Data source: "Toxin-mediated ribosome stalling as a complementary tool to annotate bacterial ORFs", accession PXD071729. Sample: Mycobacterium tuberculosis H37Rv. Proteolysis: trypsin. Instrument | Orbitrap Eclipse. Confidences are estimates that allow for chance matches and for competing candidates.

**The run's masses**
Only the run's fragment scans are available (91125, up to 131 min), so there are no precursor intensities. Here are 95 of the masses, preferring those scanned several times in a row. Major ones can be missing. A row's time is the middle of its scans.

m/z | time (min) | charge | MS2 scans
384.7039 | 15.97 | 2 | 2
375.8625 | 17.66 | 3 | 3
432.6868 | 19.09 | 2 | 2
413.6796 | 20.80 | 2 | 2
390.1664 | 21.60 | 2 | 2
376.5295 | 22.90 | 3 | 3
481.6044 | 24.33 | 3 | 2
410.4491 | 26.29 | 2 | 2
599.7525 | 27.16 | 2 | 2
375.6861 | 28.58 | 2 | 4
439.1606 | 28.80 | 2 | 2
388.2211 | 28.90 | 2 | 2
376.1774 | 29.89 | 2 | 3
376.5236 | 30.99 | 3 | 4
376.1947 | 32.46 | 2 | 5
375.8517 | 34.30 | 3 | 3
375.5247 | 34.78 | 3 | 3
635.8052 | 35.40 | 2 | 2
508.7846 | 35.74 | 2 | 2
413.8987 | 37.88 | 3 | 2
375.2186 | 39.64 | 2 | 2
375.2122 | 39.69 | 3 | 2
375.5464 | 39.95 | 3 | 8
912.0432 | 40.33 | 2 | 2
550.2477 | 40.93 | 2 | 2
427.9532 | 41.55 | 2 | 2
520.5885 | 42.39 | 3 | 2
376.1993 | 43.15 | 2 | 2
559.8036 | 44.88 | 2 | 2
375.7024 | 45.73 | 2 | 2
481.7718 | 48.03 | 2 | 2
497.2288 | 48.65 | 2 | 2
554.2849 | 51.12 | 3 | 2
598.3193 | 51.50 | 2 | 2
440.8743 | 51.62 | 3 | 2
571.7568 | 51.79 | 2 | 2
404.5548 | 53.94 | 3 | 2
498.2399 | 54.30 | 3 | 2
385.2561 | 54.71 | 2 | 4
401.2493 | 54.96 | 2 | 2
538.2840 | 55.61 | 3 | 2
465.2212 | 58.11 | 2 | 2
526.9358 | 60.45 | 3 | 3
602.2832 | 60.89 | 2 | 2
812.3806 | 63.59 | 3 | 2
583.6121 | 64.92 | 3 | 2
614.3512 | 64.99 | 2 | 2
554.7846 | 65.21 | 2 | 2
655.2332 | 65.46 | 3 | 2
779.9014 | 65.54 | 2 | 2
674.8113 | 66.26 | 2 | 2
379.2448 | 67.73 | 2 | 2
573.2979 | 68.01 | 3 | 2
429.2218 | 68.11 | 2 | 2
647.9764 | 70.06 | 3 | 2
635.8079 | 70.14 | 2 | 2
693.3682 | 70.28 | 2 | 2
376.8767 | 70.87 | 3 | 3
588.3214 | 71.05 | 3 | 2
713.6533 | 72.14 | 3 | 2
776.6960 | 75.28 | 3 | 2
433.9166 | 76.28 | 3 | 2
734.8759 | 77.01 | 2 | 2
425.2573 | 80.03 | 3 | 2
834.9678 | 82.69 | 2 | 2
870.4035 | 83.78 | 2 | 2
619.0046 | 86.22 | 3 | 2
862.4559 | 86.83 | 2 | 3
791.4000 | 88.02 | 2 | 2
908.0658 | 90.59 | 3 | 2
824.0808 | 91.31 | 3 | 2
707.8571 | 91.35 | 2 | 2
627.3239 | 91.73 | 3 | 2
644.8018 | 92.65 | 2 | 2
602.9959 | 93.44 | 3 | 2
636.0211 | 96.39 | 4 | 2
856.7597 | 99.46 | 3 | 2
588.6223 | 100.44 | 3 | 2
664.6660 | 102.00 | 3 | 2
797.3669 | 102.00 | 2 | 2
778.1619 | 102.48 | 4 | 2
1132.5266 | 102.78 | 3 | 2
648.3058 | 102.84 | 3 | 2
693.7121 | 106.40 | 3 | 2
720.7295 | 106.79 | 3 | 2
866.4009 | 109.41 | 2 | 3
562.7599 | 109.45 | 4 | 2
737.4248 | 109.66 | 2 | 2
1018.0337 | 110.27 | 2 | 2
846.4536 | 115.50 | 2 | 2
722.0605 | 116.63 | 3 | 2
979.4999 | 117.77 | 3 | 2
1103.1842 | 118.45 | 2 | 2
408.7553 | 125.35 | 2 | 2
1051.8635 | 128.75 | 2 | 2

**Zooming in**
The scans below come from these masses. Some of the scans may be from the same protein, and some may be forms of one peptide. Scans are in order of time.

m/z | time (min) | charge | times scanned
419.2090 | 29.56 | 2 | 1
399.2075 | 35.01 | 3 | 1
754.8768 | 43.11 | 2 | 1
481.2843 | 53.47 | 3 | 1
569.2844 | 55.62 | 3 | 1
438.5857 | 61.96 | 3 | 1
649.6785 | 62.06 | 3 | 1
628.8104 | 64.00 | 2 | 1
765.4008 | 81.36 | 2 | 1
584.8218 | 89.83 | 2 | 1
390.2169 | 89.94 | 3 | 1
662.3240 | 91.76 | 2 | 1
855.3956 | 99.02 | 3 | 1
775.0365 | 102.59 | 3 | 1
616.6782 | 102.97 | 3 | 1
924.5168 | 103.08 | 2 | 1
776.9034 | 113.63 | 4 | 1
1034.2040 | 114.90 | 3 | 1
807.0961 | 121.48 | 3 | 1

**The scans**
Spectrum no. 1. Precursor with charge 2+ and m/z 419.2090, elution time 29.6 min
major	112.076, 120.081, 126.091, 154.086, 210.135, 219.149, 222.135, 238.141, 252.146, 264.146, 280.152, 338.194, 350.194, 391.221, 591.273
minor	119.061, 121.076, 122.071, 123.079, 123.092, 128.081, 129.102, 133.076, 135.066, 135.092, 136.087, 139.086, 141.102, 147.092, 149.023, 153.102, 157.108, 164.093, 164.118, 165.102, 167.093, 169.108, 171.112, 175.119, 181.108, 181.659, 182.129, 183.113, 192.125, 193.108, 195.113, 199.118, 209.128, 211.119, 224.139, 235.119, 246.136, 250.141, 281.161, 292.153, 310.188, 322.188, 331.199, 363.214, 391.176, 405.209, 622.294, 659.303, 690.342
Peptide candidates: {"FVGETER": "fairly confident"}
Protein: Proteasome-associated ATPase (mpa, P9WQN5)
Annotation: 120.08 [imm. F], 157.11 [y1-H2O], 175.12 [y1], 219.15 [a2], 405.21 [y3], 591.27 [y5], 690.34 [y6]

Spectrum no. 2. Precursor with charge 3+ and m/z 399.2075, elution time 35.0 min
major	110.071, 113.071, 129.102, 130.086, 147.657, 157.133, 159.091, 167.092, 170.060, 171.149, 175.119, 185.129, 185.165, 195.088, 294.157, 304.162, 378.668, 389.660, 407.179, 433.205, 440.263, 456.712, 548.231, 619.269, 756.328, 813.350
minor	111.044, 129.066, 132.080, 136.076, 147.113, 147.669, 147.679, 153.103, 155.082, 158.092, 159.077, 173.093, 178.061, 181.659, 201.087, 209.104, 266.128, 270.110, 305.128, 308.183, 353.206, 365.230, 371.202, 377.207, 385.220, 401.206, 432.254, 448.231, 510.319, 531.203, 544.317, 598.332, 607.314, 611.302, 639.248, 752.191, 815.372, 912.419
Peptide candidates: {"ALVVGHADEER": "confident"}
Protein: Proteasome-associated ATPase (mpa, P9WQN5)
Annotation: 110.07 [imm. H], 157.13 [a2], 158.09 [y1-NH3], 167.09 [int GH-CO], 175.12 [y1], 185.13 [b2], 195.09 [int GH], 209.10 [int HA], 294.16 [int VGH], 304.16 [y2], 378.67 [y6^2], 407.18 [y7^2], 433.21 [y3], 456.71 [y8^2], 531.20 [y4-NH3], 548.23 [y4], 619.27 [y5], 756.33 [y6], 813.35 [y7], 912.42 [y8]

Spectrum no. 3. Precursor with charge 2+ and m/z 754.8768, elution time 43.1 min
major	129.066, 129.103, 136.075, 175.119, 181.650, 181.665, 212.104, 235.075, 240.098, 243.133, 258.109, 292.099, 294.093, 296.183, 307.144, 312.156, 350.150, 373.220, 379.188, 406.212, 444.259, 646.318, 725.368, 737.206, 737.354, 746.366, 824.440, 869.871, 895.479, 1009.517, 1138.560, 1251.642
Peptide candidates: {"EQLENAVGSHAPTR": "confident"}
Protein: Proteasome-associated ATPase (mpa, P9WQN5)
Annotation: 175.12 [y1], 240.10 [b2-H2O], 243.13 [int LE], 258.11 [b2], 373.22 [y3], 444.26 [y4], 725.37 [y7], 746.37 [precursor-NH3^2], 824.44 [y8], 895.48 [y9], 1009.52 [y10], 1138.56 [y11], 1251.64 [y12]

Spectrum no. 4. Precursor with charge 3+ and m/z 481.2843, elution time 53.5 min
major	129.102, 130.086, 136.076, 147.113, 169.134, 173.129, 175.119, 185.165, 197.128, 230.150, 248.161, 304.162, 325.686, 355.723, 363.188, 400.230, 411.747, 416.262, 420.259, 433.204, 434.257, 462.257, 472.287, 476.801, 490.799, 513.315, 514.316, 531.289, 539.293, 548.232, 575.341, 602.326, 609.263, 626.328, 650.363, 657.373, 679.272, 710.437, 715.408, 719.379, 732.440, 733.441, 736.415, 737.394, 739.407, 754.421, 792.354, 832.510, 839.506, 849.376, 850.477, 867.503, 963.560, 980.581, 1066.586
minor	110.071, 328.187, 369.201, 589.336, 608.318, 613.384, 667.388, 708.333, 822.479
Peptide candidates: {"KLRPGDSLLVDTK": "confident"}
Protein: Proteasome-associated ATPase (mpa, P9WQN5)
Annotation: 129.10 [y1-H2O], 130.09 [y1-NH3], 147.11 [y1], 230.15 [y2-H2O], 248.16 [y2], 325.69 [b6-NH3^2], 328.19 [int LVD], 363.19 [y3], 369.20 [b7-NH3^2], 434.26 [b8^2], 462.26 [y4], 490.80 [b9^2], 575.34 [y5], 589.34 [b11-NH3^2], 650.36 [b6-NH3], 657.37 [y12^2], 667.39 [b6], 736.42 [b7-H2O], 737.39 [b7-NH3], 754.42 [b7], 839.51 [a8], 850.48 [b8-NH3], 867.50 [b8], 963.56 [b9-NH3], 980.58 [b9]
Further peaks fit a co-eluting peptide: IGIMDEER (2+), giving 175.12 [y1], 304.16 [y2], 433.20 [y3], 548.23 [y4], 679.27 [y5], 792.35 [y6], 849.38 [y7]

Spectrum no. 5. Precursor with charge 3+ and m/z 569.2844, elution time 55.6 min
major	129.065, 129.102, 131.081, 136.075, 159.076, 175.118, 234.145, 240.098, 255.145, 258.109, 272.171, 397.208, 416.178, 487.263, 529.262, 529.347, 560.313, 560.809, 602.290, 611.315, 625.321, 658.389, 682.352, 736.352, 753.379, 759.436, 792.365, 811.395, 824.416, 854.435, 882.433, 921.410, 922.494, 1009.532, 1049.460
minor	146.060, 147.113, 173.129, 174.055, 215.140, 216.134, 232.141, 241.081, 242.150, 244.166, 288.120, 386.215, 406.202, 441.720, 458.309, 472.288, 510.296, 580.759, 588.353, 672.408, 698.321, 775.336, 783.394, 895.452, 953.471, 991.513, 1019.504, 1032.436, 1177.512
Peptide candidates: {"IERPDAEAAQDIYSK": "confident"}
Protein: Proteasome-associated ATPase (mpa, P9WQN5)
Annotation: 129.10 [y1-H2O], 136.08 [imm. Y], 147.11 [y1], 215.14 [a2], 216.13 [y2-H2O], 234.15 [y2], 397.21 [y3], 406.20 [b7^2], 441.72 [b8^2], 510.30 [y4], 611.32 [b5], 625.32 [y5], 682.35 [b6], 736.35 [y6-NH3], 753.38 [y6], 811.40 [b7], 824.42 [y7], 854.44 [a8], 882.43 [b8], 895.45 [y8], 953.47 [b9]
Further peaks fit a co-eluting peptide: KSYTEALIGR (2+), giving 175.12 [y1], 232.14 [y2], 458.31 [y4], 529.35 [y5], 658.39 [y6], 759.44 [y7], 922.49 [y8], 1009.53 [y9]

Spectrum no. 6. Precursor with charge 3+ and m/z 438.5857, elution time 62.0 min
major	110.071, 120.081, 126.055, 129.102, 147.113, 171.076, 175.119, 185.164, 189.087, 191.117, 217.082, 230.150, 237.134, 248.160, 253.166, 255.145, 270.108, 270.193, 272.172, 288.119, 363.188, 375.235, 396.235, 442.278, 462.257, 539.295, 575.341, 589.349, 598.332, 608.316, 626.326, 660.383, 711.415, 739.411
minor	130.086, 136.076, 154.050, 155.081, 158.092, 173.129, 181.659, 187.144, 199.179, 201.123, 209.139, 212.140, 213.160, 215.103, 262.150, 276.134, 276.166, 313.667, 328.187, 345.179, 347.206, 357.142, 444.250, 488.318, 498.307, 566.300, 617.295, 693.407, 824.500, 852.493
Relative to scan 4, the neutral mass is about 128.10 Da lighter. Recurring here: scan 4's y1, y2, y3, y4 and y5. Moved by the same mass: scan 4's b6 to 539.30 (b5 here), b7 to 626.33 (b6 here), b8 to 739.41 (b7 here), b9 to 852.49 (b8 here).
Peptide candidates: {"LRPGDSLLVDTK": "confident"}
Protein: Proteasome-associated ATPase (mpa, P9WQN5)
Annotation: 129.10 [y1-H2O], 130.09 [y1-NH3], 147.11 [y1], 175.12 [b3-H2O^2], 230.15 [y2-H2O], 248.16 [y2], 253.17 [b2-NH3], 270.11 [int PGD], 270.19 [b2], 313.67 [b6^2], 328.19 [int LVD], 345.18 [y3-H2O], 357.14 [int PGDS], 363.19 [y3], 444.25 [y4-H2O], 462.26 [y4], 539.30 [b5], 575.34 [y5], 598.33 [a6], 608.32 [b6-H2O], 626.33 [b6], 711.42 [a7], 739.41 [b7], 824.50 [a8], 852.49 [b8]

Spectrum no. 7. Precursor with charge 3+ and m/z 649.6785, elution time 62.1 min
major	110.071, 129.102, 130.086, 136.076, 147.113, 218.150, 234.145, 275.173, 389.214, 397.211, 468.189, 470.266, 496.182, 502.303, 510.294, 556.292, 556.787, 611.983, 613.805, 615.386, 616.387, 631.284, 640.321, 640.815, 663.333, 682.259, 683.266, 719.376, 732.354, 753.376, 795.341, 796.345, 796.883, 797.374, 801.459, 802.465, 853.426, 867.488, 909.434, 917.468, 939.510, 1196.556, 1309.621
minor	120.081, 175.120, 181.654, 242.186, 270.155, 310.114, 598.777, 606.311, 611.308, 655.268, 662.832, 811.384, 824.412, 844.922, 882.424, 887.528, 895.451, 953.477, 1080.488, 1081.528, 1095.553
Against scan 5, the neutral mass is about 241.18 Da heavier. Shared peaks include scan 5's y1, y2, y3, y4, y6, y7 and y8.
Peptide candidates: {"IKIERPDAEAAQDIYSK": "confident"}
Protein: Proteasome-associated ATPase (mpa, P9WQN5)
Annotation: 129.10 [y1-H2O], 130.09 [y1-NH3], 136.08 [imm. Y], 147.11 [y1], 234.15 [y2], 242.19 [b2], 397.21 [y3], 510.29 [y4], 611.98 [y16^3], 719.38 [b13^2], 732.35 [y13^2], 753.38 [y6], 796.88 [y14^2], 824.41 [y7], 844.92 [y15-NH3^2], 853.43 [y15^2], 895.45 [y8], 917.47 [y16^2], 1095.55 [y10]
Further peaks fit a co-eluting peptide: ADGDHWILNGAK (2+), giving 218.15 [y2], 275.17 [y3], 389.21 [y4], 496.18 [b5], 615.39 [y6], 682.26 [b6], 795.34 [b7], 801.46 [y7]

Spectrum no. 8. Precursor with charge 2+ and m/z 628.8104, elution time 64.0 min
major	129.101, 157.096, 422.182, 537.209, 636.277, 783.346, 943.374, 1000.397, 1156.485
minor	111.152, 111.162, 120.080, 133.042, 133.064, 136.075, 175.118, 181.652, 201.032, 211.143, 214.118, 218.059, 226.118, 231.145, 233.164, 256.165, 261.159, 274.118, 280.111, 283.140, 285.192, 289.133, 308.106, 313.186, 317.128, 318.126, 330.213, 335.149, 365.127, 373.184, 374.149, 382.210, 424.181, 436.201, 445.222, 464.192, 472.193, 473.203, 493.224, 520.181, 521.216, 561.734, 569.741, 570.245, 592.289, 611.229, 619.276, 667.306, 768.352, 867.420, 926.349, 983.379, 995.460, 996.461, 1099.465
Peptide candidates: {"FLEVTYANGDK": "fairly confident"}
Protein: Proteasome-associated ATPase (mpa, P9WQN5)
Annotation: 120.08 [imm. F], 129.10 [y1-H2O], 136.08 [imm. Y], 233.16 [a2], 261.16 [b2], 667.31 [y6], 768.35 [y7], 867.42 [y8], 996.46 [y9]
Further peaks fit a co-eluting peptide: VGVGC(cam)FVDSC(cam)R (2+), giving 157.10 [b2], 175.12 [y1], 256.17 [b3], 313.19 [b4], 335.15 [y2], 422.18 [y3], 537.21 [y4], 636.28 [y5], 783.35 [y6], 943.37 [y7], 1000.40 [y8], 1099.47 [y9], 1156.49 [y10]

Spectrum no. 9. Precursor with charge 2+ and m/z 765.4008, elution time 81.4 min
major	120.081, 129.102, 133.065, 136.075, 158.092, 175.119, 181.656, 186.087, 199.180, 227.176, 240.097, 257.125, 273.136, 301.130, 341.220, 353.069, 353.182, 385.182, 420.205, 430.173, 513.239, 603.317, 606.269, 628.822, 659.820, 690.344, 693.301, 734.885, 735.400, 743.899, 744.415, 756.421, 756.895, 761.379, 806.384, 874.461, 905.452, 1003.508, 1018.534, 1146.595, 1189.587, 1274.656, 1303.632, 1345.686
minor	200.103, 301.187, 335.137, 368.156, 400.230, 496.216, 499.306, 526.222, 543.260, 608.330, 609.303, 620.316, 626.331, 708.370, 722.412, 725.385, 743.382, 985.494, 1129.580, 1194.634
Peptide candidates: {"LINWELASSQSGPK": "confident"}
Protein: Acyl-CoA dehydrogenase FadE26 (fadE26, I6YCA3)
Annotation: 129.10 [y1-H2O], 199.18 [a2], 227.18 [b2], 301.19 [y3], 341.22 [b3], 430.17 [int NWE], 543.26 [int INWE], 603.32 [y6], 690.34 [y7], 756.90 [precursor-NH3^2], 761.38 [y8], 874.46 [y9], 985.49 [y10-H2O], 1003.51 [y10], 1189.59 [y11], 1303.63 [y12]
Further peaks fit a co-eluting peptide: NAAQQLVLSADNMR (2+), giving 175.12 [y1], 186.09 [b2], 257.13 [b3], 385.18 [b4], 420.21 [y3], 513.24 [b5], 606.27 [y5], 626.33 [b6], 693.30 [y6], 806.38 [y7], 905.45 [y8], 1018.53 [y9], 1146.60 [y10], 1274.66 [y11], 1345.69 [y12]

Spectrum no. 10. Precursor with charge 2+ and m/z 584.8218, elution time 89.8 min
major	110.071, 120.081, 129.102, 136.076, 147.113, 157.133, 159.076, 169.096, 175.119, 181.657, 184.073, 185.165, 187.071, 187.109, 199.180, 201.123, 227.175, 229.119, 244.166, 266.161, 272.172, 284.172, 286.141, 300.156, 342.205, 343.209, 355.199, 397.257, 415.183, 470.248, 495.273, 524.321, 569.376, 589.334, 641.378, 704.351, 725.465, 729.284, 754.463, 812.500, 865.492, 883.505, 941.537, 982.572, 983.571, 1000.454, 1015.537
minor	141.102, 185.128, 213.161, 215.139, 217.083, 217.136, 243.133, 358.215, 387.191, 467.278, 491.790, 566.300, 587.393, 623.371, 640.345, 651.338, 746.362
Peptide candidates: {"DAVELPFLHK": "confident"}
Protein: Proteasome-associated ATPase (mpa, P9WQN5)
Annotation: 110.07 [imm. H], 120.08 [imm. F], 129.10 [y1-H2O], 147.11 [y1], 159.08 [a2], 187.07 [b2], 266.16 [y2-H2O], 284.17 [y2], 286.14 [b3], 300.16 [int AVE], 342.21 [int VEL], 358.22 [int LPF], 387.19 [a4], 397.26 [y3], 415.18 [b4], 491.79 [y8^2], 495.27 [int PFLH], 641.38 [y5], 754.46 [y6], 865.49 [y7-H2O], 883.51 [y7], 982.57 [y8], 983.57 [y8 13C]

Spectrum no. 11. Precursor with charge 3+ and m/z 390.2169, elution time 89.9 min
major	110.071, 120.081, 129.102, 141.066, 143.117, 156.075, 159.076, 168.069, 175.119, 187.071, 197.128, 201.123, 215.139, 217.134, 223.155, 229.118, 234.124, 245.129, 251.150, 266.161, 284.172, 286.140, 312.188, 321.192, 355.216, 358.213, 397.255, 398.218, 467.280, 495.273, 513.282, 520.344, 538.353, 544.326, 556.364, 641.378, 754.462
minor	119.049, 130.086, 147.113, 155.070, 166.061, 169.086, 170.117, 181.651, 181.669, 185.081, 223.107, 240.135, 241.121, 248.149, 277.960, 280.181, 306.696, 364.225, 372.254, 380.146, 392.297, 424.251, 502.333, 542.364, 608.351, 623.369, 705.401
Same neutral mass as scan 10, at another charge and at about the same time. The peaks in common include that scan's b2, b3, y1, y2, y3, y5 and y6.
Peptide candidates: {"DAVELPFLHK": "confident"}
Protein: Proteasome-associated ATPase (mpa, P9WQN5)
Annotation: 110.07 [imm. H], 120.08 [imm. F], 129.10 [y1-H2O], 130.09 [y1-NH3], 147.11 [y1], 159.08 [a2], 187.07 [b2], 266.16 [y2-H2O], 284.17 [y2], 286.14 [b3], 321.19 [y5^2], 358.21 [int LPF], 397.26 [y3], 398.22 [int FLH], 495.27 [int PFLH], 544.33 [y4], 641.38 [y5], 754.46 [y6]

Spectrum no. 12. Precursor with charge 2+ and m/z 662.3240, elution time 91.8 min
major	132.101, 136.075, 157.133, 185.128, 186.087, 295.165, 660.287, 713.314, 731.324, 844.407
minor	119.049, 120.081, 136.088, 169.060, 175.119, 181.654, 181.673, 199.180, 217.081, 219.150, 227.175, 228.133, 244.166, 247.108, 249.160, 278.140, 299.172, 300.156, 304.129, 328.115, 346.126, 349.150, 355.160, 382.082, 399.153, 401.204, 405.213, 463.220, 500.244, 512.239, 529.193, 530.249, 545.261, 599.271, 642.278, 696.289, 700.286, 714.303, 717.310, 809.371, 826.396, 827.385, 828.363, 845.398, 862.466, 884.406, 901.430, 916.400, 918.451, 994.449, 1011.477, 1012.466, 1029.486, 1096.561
Peptide candidates: {"AIDTESNLGQYL": "confident"}
Protein: Proteasome-associated ATPase (mpa, P9WQN5)
Annotation: 132.10 [y1], 136.08 [imm. Y], 157.13 [a2], 185.13 [b2], 186.09 [int GQ], 217.08 [int DT], 228.13 [int NL], 295.17 [y2], 299.17 [int LGQ], 300.16 [b3], 328.12 [int DTE-H2O], 346.13 [int DTE], 349.15 [int GQY], 401.20 [b4], 405.21 [y3-H2O], 463.22 [y4-NH3], 512.24 [b5-H2O], 530.25 [b5], 599.27 [b6-H2O], 713.31 [b7-H2O], 714.30 [b7-NH3], 731.32 [b7], 826.40 [b8-H2O], 827.39 [b8-NH3], 844.41 [b8], 884.41 [b9-NH3], 901.43 [b9], 1011.48 [b10-H2O], 1012.47 [b10-NH3], 1029.49 [b10]

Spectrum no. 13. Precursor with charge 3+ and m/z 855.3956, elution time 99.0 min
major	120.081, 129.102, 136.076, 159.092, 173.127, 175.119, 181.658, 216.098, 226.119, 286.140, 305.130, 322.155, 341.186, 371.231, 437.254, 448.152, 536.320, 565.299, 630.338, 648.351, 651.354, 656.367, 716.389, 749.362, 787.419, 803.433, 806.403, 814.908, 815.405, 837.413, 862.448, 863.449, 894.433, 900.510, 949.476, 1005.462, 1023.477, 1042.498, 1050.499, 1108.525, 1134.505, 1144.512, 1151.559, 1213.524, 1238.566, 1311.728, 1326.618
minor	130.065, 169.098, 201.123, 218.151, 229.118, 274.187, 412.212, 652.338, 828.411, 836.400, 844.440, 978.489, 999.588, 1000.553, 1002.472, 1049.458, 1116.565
Peptide candidates: {"WYDPDKGFGFLSQEGGEDVYVR": "confident"}
Protein: Probable cold shock-like protein B CspB (cspB, I6WZM9)
Annotation: 120.08 [imm. F], 136.08 [imm. Y], 159.09 [imm. W], 173.13 [int LS-CO], 175.12 [y1], 201.12 [int LS], 216.10 [int SQ], 274.19 [y2], 322.16 [a2], 437.25 [y3], 536.32 [y4], 651.35 [y5], 837.41 [y7], 894.43 [y8], 1005.46 [y9-H2O], 1023.48 [y9], 1050.50 [y19^2], 1134.51 [y10-NH3], 1213.52 [b10], 1238.57 [y11], 1326.62 [b11]

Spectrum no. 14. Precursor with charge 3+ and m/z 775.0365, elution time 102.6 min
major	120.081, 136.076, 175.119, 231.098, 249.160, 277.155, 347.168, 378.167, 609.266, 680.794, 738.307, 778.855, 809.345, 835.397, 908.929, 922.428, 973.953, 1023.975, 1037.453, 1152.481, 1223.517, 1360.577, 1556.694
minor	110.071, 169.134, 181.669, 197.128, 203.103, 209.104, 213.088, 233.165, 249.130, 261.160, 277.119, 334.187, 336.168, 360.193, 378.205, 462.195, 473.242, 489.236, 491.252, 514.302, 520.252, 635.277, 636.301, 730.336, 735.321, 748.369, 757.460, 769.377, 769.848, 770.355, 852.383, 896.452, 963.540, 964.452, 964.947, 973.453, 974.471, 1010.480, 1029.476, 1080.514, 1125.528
Peptide candidates: {"YLTEFLPVHADDLAEFDGDR": "confident"}
Protein: Proteasome-associated ATPase (mpa, P9WQN5)
Annotation: 110.07 [imm. H], 120.08 [imm. F], 136.08 [imm. Y], 169.13 [int PV-CO], 175.12 [y1], 197.13 [int PV], 203.10 [int TE-CO], 209.10 [int HA], 213.09 [int TE-H2O], 231.10 [int TE], 233.17 [int FL-CO], 249.16 [a2], 261.16 [int FL], 277.12 [int EF], 277.16 [b2], 334.19 [int PVH], 347.17 [y3], 360.19 [b3-H2O], 378.17 [int TEF], 378.21 [b3], 462.20 [y4], 489.24 [b4-H2O], 491.25 [int LTEF], 520.25 [int PVHAD], 609.27 [y5], 635.28 [int PVHADD], 636.30 [b5-H2O], 680.79 [y12^2], 738.31 [y6], 769.85 [y14-H2O^2], 770.36 [y14-H2O^2 13C], 778.86 [y14^2], 809.35 [y7], 835.40 [y15^2], 908.93 [y16^2], 922.43 [y8], 964.45 [y17-H2O^2], 964.95 [y17-NH3^2], 973.45 [y17^2], 973.95 [y17^2 13C], 1023.98 [y18^2], 1037.45 [y9], 1080.51 [y19^2], 1152.48 [y10], 1223.52 [y11], 1360.58 [y12], 1556.69 [y14]

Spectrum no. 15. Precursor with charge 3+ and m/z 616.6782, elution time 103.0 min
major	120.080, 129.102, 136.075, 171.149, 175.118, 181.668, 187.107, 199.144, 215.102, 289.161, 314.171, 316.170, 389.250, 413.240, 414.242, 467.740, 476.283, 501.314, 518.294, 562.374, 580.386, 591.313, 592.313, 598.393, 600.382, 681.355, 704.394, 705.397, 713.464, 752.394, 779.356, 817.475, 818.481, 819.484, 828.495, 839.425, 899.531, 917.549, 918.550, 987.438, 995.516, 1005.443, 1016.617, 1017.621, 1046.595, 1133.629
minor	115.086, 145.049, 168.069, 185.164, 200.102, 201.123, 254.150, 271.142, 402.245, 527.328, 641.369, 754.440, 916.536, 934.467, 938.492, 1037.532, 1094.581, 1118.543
Peptide candidates: {"AAGAVLTGLVGVSAYETLR": "confident"}
Protein: Uncharacterized protein Rv1993c (Rv1993c, P9WLP5)
Annotation: 115.09 [a2], 136.08 [imm. Y], 175.12 [y1], 200.10 [b3], 271.14 [b4], 389.25 [y3], 518.29 [y4], 681.36 [y5], 752.39 [y6], 754.44 [b9], 839.43 [y7], 938.49 [y8], 995.52 [y9], 1094.58 [y10]
Further peaks fit a co-eluting peptide: DVVVLLDSITR (2+), giving 215.10 [b2], 314.17 [b3], 413.24 [b4], 476.28 [y4], 591.31 [y5], 704.39 [y6], 817.48 [y7]

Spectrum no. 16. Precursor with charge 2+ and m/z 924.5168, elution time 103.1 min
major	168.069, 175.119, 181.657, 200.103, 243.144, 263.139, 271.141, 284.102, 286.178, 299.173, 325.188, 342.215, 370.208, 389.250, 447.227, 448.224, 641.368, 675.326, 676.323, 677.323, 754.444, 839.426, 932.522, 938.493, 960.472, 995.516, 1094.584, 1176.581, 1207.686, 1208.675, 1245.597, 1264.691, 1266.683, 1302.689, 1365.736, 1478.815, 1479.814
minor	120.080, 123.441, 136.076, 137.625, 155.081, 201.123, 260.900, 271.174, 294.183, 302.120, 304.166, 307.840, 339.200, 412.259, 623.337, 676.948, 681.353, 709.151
Same neutral mass as scan 15, in a different charge state and at about the same time. Recurring here: scan 15's b9, y1, y3, y5, y7, y8, y9 and y10.
Peptide candidates: {"AAGAVLTGLVGVSAYETLR": "confident"}
Protein: Uncharacterized protein Rv1993c (Rv1993c, P9WLP5)
Annotation: 136.08 [imm. Y], 175.12 [y1], 200.10 [b3], 243.14 [a4], 271.14 [b4], 271.17 [y2-NH3], 299.17 [int AGAV], 342.22 [a5], 370.21 [b5], 389.25 [y3], 681.35 [y5], 754.44 [b9], 839.43 [y7], 938.49 [y8], 995.52 [y9], 1094.58 [y10], 1264.69 [y12], 1365.74 [y13], 1478.82 [y14], 1479.81 [y14 13C]

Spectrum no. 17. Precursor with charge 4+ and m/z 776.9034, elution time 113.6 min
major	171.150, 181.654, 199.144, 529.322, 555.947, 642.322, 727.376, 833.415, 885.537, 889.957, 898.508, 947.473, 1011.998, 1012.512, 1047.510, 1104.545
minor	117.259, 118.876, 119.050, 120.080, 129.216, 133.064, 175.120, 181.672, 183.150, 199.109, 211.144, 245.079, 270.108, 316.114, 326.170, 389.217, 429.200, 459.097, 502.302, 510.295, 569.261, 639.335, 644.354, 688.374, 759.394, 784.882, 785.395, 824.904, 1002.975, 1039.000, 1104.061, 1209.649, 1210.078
Peptide candidates: {"VVW(kyn)LADPLIAEDLPDGLPEALNDDTRPR": "fairly confident"}
Protein: Proteasome-associated ATPase (mpa, P9WQN5)
Annotation: 171.15 [a2], 175.12 [y1], 183.15 [int PL-CO], 199.14 [b2], 211.14 [int PL], 245.08 [int ED], 270.11 [int PDG], 316.11 [int AED], 326.17 [int DPL], 389.22 [b3], 429.20 [int IAED], 502.30 [b4], 529.32 [y4], 555.95 [y15^3], 639.34 [int PLIAED], 642.32 [y11^2], 644.35 [y5], 688.37 [b6], 727.38 [y13^2], 784.88 [y14^2], 824.90 [y15-NH3^2], 833.42 [y15^2], 889.96 [y16^2], 898.51 [b8], 947.47 [y17^2], 1012.00 [y18^2], 1039.00 [y19-NH3^2], 1047.51 [y19^2], 1104.06 [y20^2]

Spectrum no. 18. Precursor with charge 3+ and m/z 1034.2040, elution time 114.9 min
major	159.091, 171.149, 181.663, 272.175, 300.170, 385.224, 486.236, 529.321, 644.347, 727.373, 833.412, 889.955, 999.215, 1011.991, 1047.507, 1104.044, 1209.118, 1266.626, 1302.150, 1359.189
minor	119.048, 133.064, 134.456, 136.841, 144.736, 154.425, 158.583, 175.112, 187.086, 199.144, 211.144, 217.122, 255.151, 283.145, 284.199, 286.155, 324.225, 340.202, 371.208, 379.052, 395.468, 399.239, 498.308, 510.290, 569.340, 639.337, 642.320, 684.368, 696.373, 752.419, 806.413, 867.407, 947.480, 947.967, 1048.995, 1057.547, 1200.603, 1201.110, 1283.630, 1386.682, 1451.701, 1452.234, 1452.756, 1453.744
Compared with scan 17, the neutral mass is about 3.99 Da lighter. Recurring here: that scan's y5, y11^2, y13^2, y15^2, y16^2, y18^2, y19^2 and y20^2. Moved by the same mass: scan 17's b3 to 385.22, b4 to 498.31, b6 to 684.37.
Peptide candidates: {"VVWLADPLIAEDLPDGLPEALNDDTRPR": "confident"}
Protein: Proteasome-associated ATPase (mpa, P9WQN5)
Annotation: 159.09 [imm. W], 171.15 [a2], 199.14 [b2], 211.14 [int PL], 272.18 [y2], 286.16 [int VW], 300.17 [int WL], 324.23 [int PLI], 371.21 [int WLA], 385.22 [b3], 399.24 [int VWL], 486.24 [int WLAD], 498.31 [b4], 529.32 [y4], 569.34 [b5], 639.34 [int PLIAED], 642.32 [y11^2], 644.35 [y5], 684.37 [b6], 727.37 [y13^2], 833.41 [y15^2], 889.96 [y16^2], 1011.99 [y18^2], 1047.51 [y19^2], 1057.55 [y9], 1104.04 [y20^2], 1200.60 [y22-NH3^2], 1201.11 [y22-NH3^2 13C], 1209.12 [y22^2], 1266.63 [y23^2], 1283.63 [y11], 1302.15 [y24^2], 1453.74 [y13]

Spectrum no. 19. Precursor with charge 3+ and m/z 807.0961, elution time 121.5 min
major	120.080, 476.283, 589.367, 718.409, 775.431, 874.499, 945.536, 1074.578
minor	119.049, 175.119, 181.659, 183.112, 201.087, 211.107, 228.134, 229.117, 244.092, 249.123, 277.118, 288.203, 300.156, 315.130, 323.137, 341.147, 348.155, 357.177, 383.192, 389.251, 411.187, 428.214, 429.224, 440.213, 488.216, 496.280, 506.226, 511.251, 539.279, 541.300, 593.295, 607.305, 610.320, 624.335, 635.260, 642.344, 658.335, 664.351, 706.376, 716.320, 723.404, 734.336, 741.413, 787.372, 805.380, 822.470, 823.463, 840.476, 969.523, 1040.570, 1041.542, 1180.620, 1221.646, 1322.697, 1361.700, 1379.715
Peptide candidates: {"LNEALTVVEAGTFEAVGEISTLR": "confident"}
Protein: Proteasome-associated ATPase (mpa, P9WQN5)
Annotation: 120.08 [imm. F], 175.12 [y1], 201.09 [int EA], 211.11 [b2-NH3], 228.13 [b2], 229.12 [int VE], 244.09 [int NE], 249.12 [int TF], 277.12 [int FE], 288.20 [y2], 300.16 [int VEA], 315.13 [int NEA], 348.16 [int FEA], 357.18 [b3], 389.25 [y3], 411.19 [b4-NH3], 428.21 [b4], 476.28 [y4], 541.30 [b5], 589.37 [y5], 624.34 [b6-H2O], 642.34 [b6], 718.41 [y6], 723.40 [b7-H2O], 741.41 [b7], 775.43 [y7], 822.47 [b8-H2O], 823.46 [b8-NH3], 840.48 [b8], 874.50 [y8], 945.54 [y9], 969.52 [b9], 1040.57 [b10], 1074.58 [y10], 1180.62 [b12-H2O], 1221.65 [y11], 1322.70 [y12], 1361.70 [y13-H2O], 1379.72 [y13]

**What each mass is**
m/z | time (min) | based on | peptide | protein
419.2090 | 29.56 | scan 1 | FVGETER | mpa
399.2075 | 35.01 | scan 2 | ALVVGHADEER | mpa
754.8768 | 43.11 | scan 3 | EQLENAVGSHAPTR | mpa
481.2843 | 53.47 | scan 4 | KLRPGDSLLVDTK | mpa
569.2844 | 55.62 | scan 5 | IERPDAEAAQDIYSK | mpa
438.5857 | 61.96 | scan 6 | LRPGDSLLVDTK | mpa
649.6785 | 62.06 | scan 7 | IKIERPDAEAAQDIYSK | mpa
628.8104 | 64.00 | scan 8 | FLEVTYANGDK | mpa
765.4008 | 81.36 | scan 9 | LINWELASSQSGPK | fadE26
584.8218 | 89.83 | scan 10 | DAVELPFLHK | mpa
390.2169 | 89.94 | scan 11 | DAVELPFLHK | mpa
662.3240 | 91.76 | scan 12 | AIDTESNLGQYL | mpa
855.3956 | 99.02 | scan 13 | WYDPDKGFGFLSQEGGEDVYVR | cspB
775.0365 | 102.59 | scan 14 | YLTEFLPVHADDLAEFDGDR | mpa
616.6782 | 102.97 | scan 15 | AAGAVLTGLVGVSAYETLR | Rv1993c
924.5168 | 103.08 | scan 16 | AAGAVLTGLVGVSAYETLR | Rv1993c
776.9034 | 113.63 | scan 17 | VVW(kyn)LADPLIAEDLPDGLPEALNDDTRPR | mpa
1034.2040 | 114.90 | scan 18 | VVWLADPLIAEDLPDGLPEALNDDTRPR | mpa
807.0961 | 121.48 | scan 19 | LNEALTVVEAGTFEAVGEISTLR | mpa

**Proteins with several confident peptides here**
- Scans 1, 2, 3, 4, 5, 6, 7, 8, 10, 11, 12, 14, 17, 18 and 19: 13 peptides of Proteasome-associated ATPase (mpa, P9WQN5). These scans cover residues 38-51, 143-165, 174-225, 266-275, 341-347, 435-471, 495-505 and 598-609 of its 609 residues.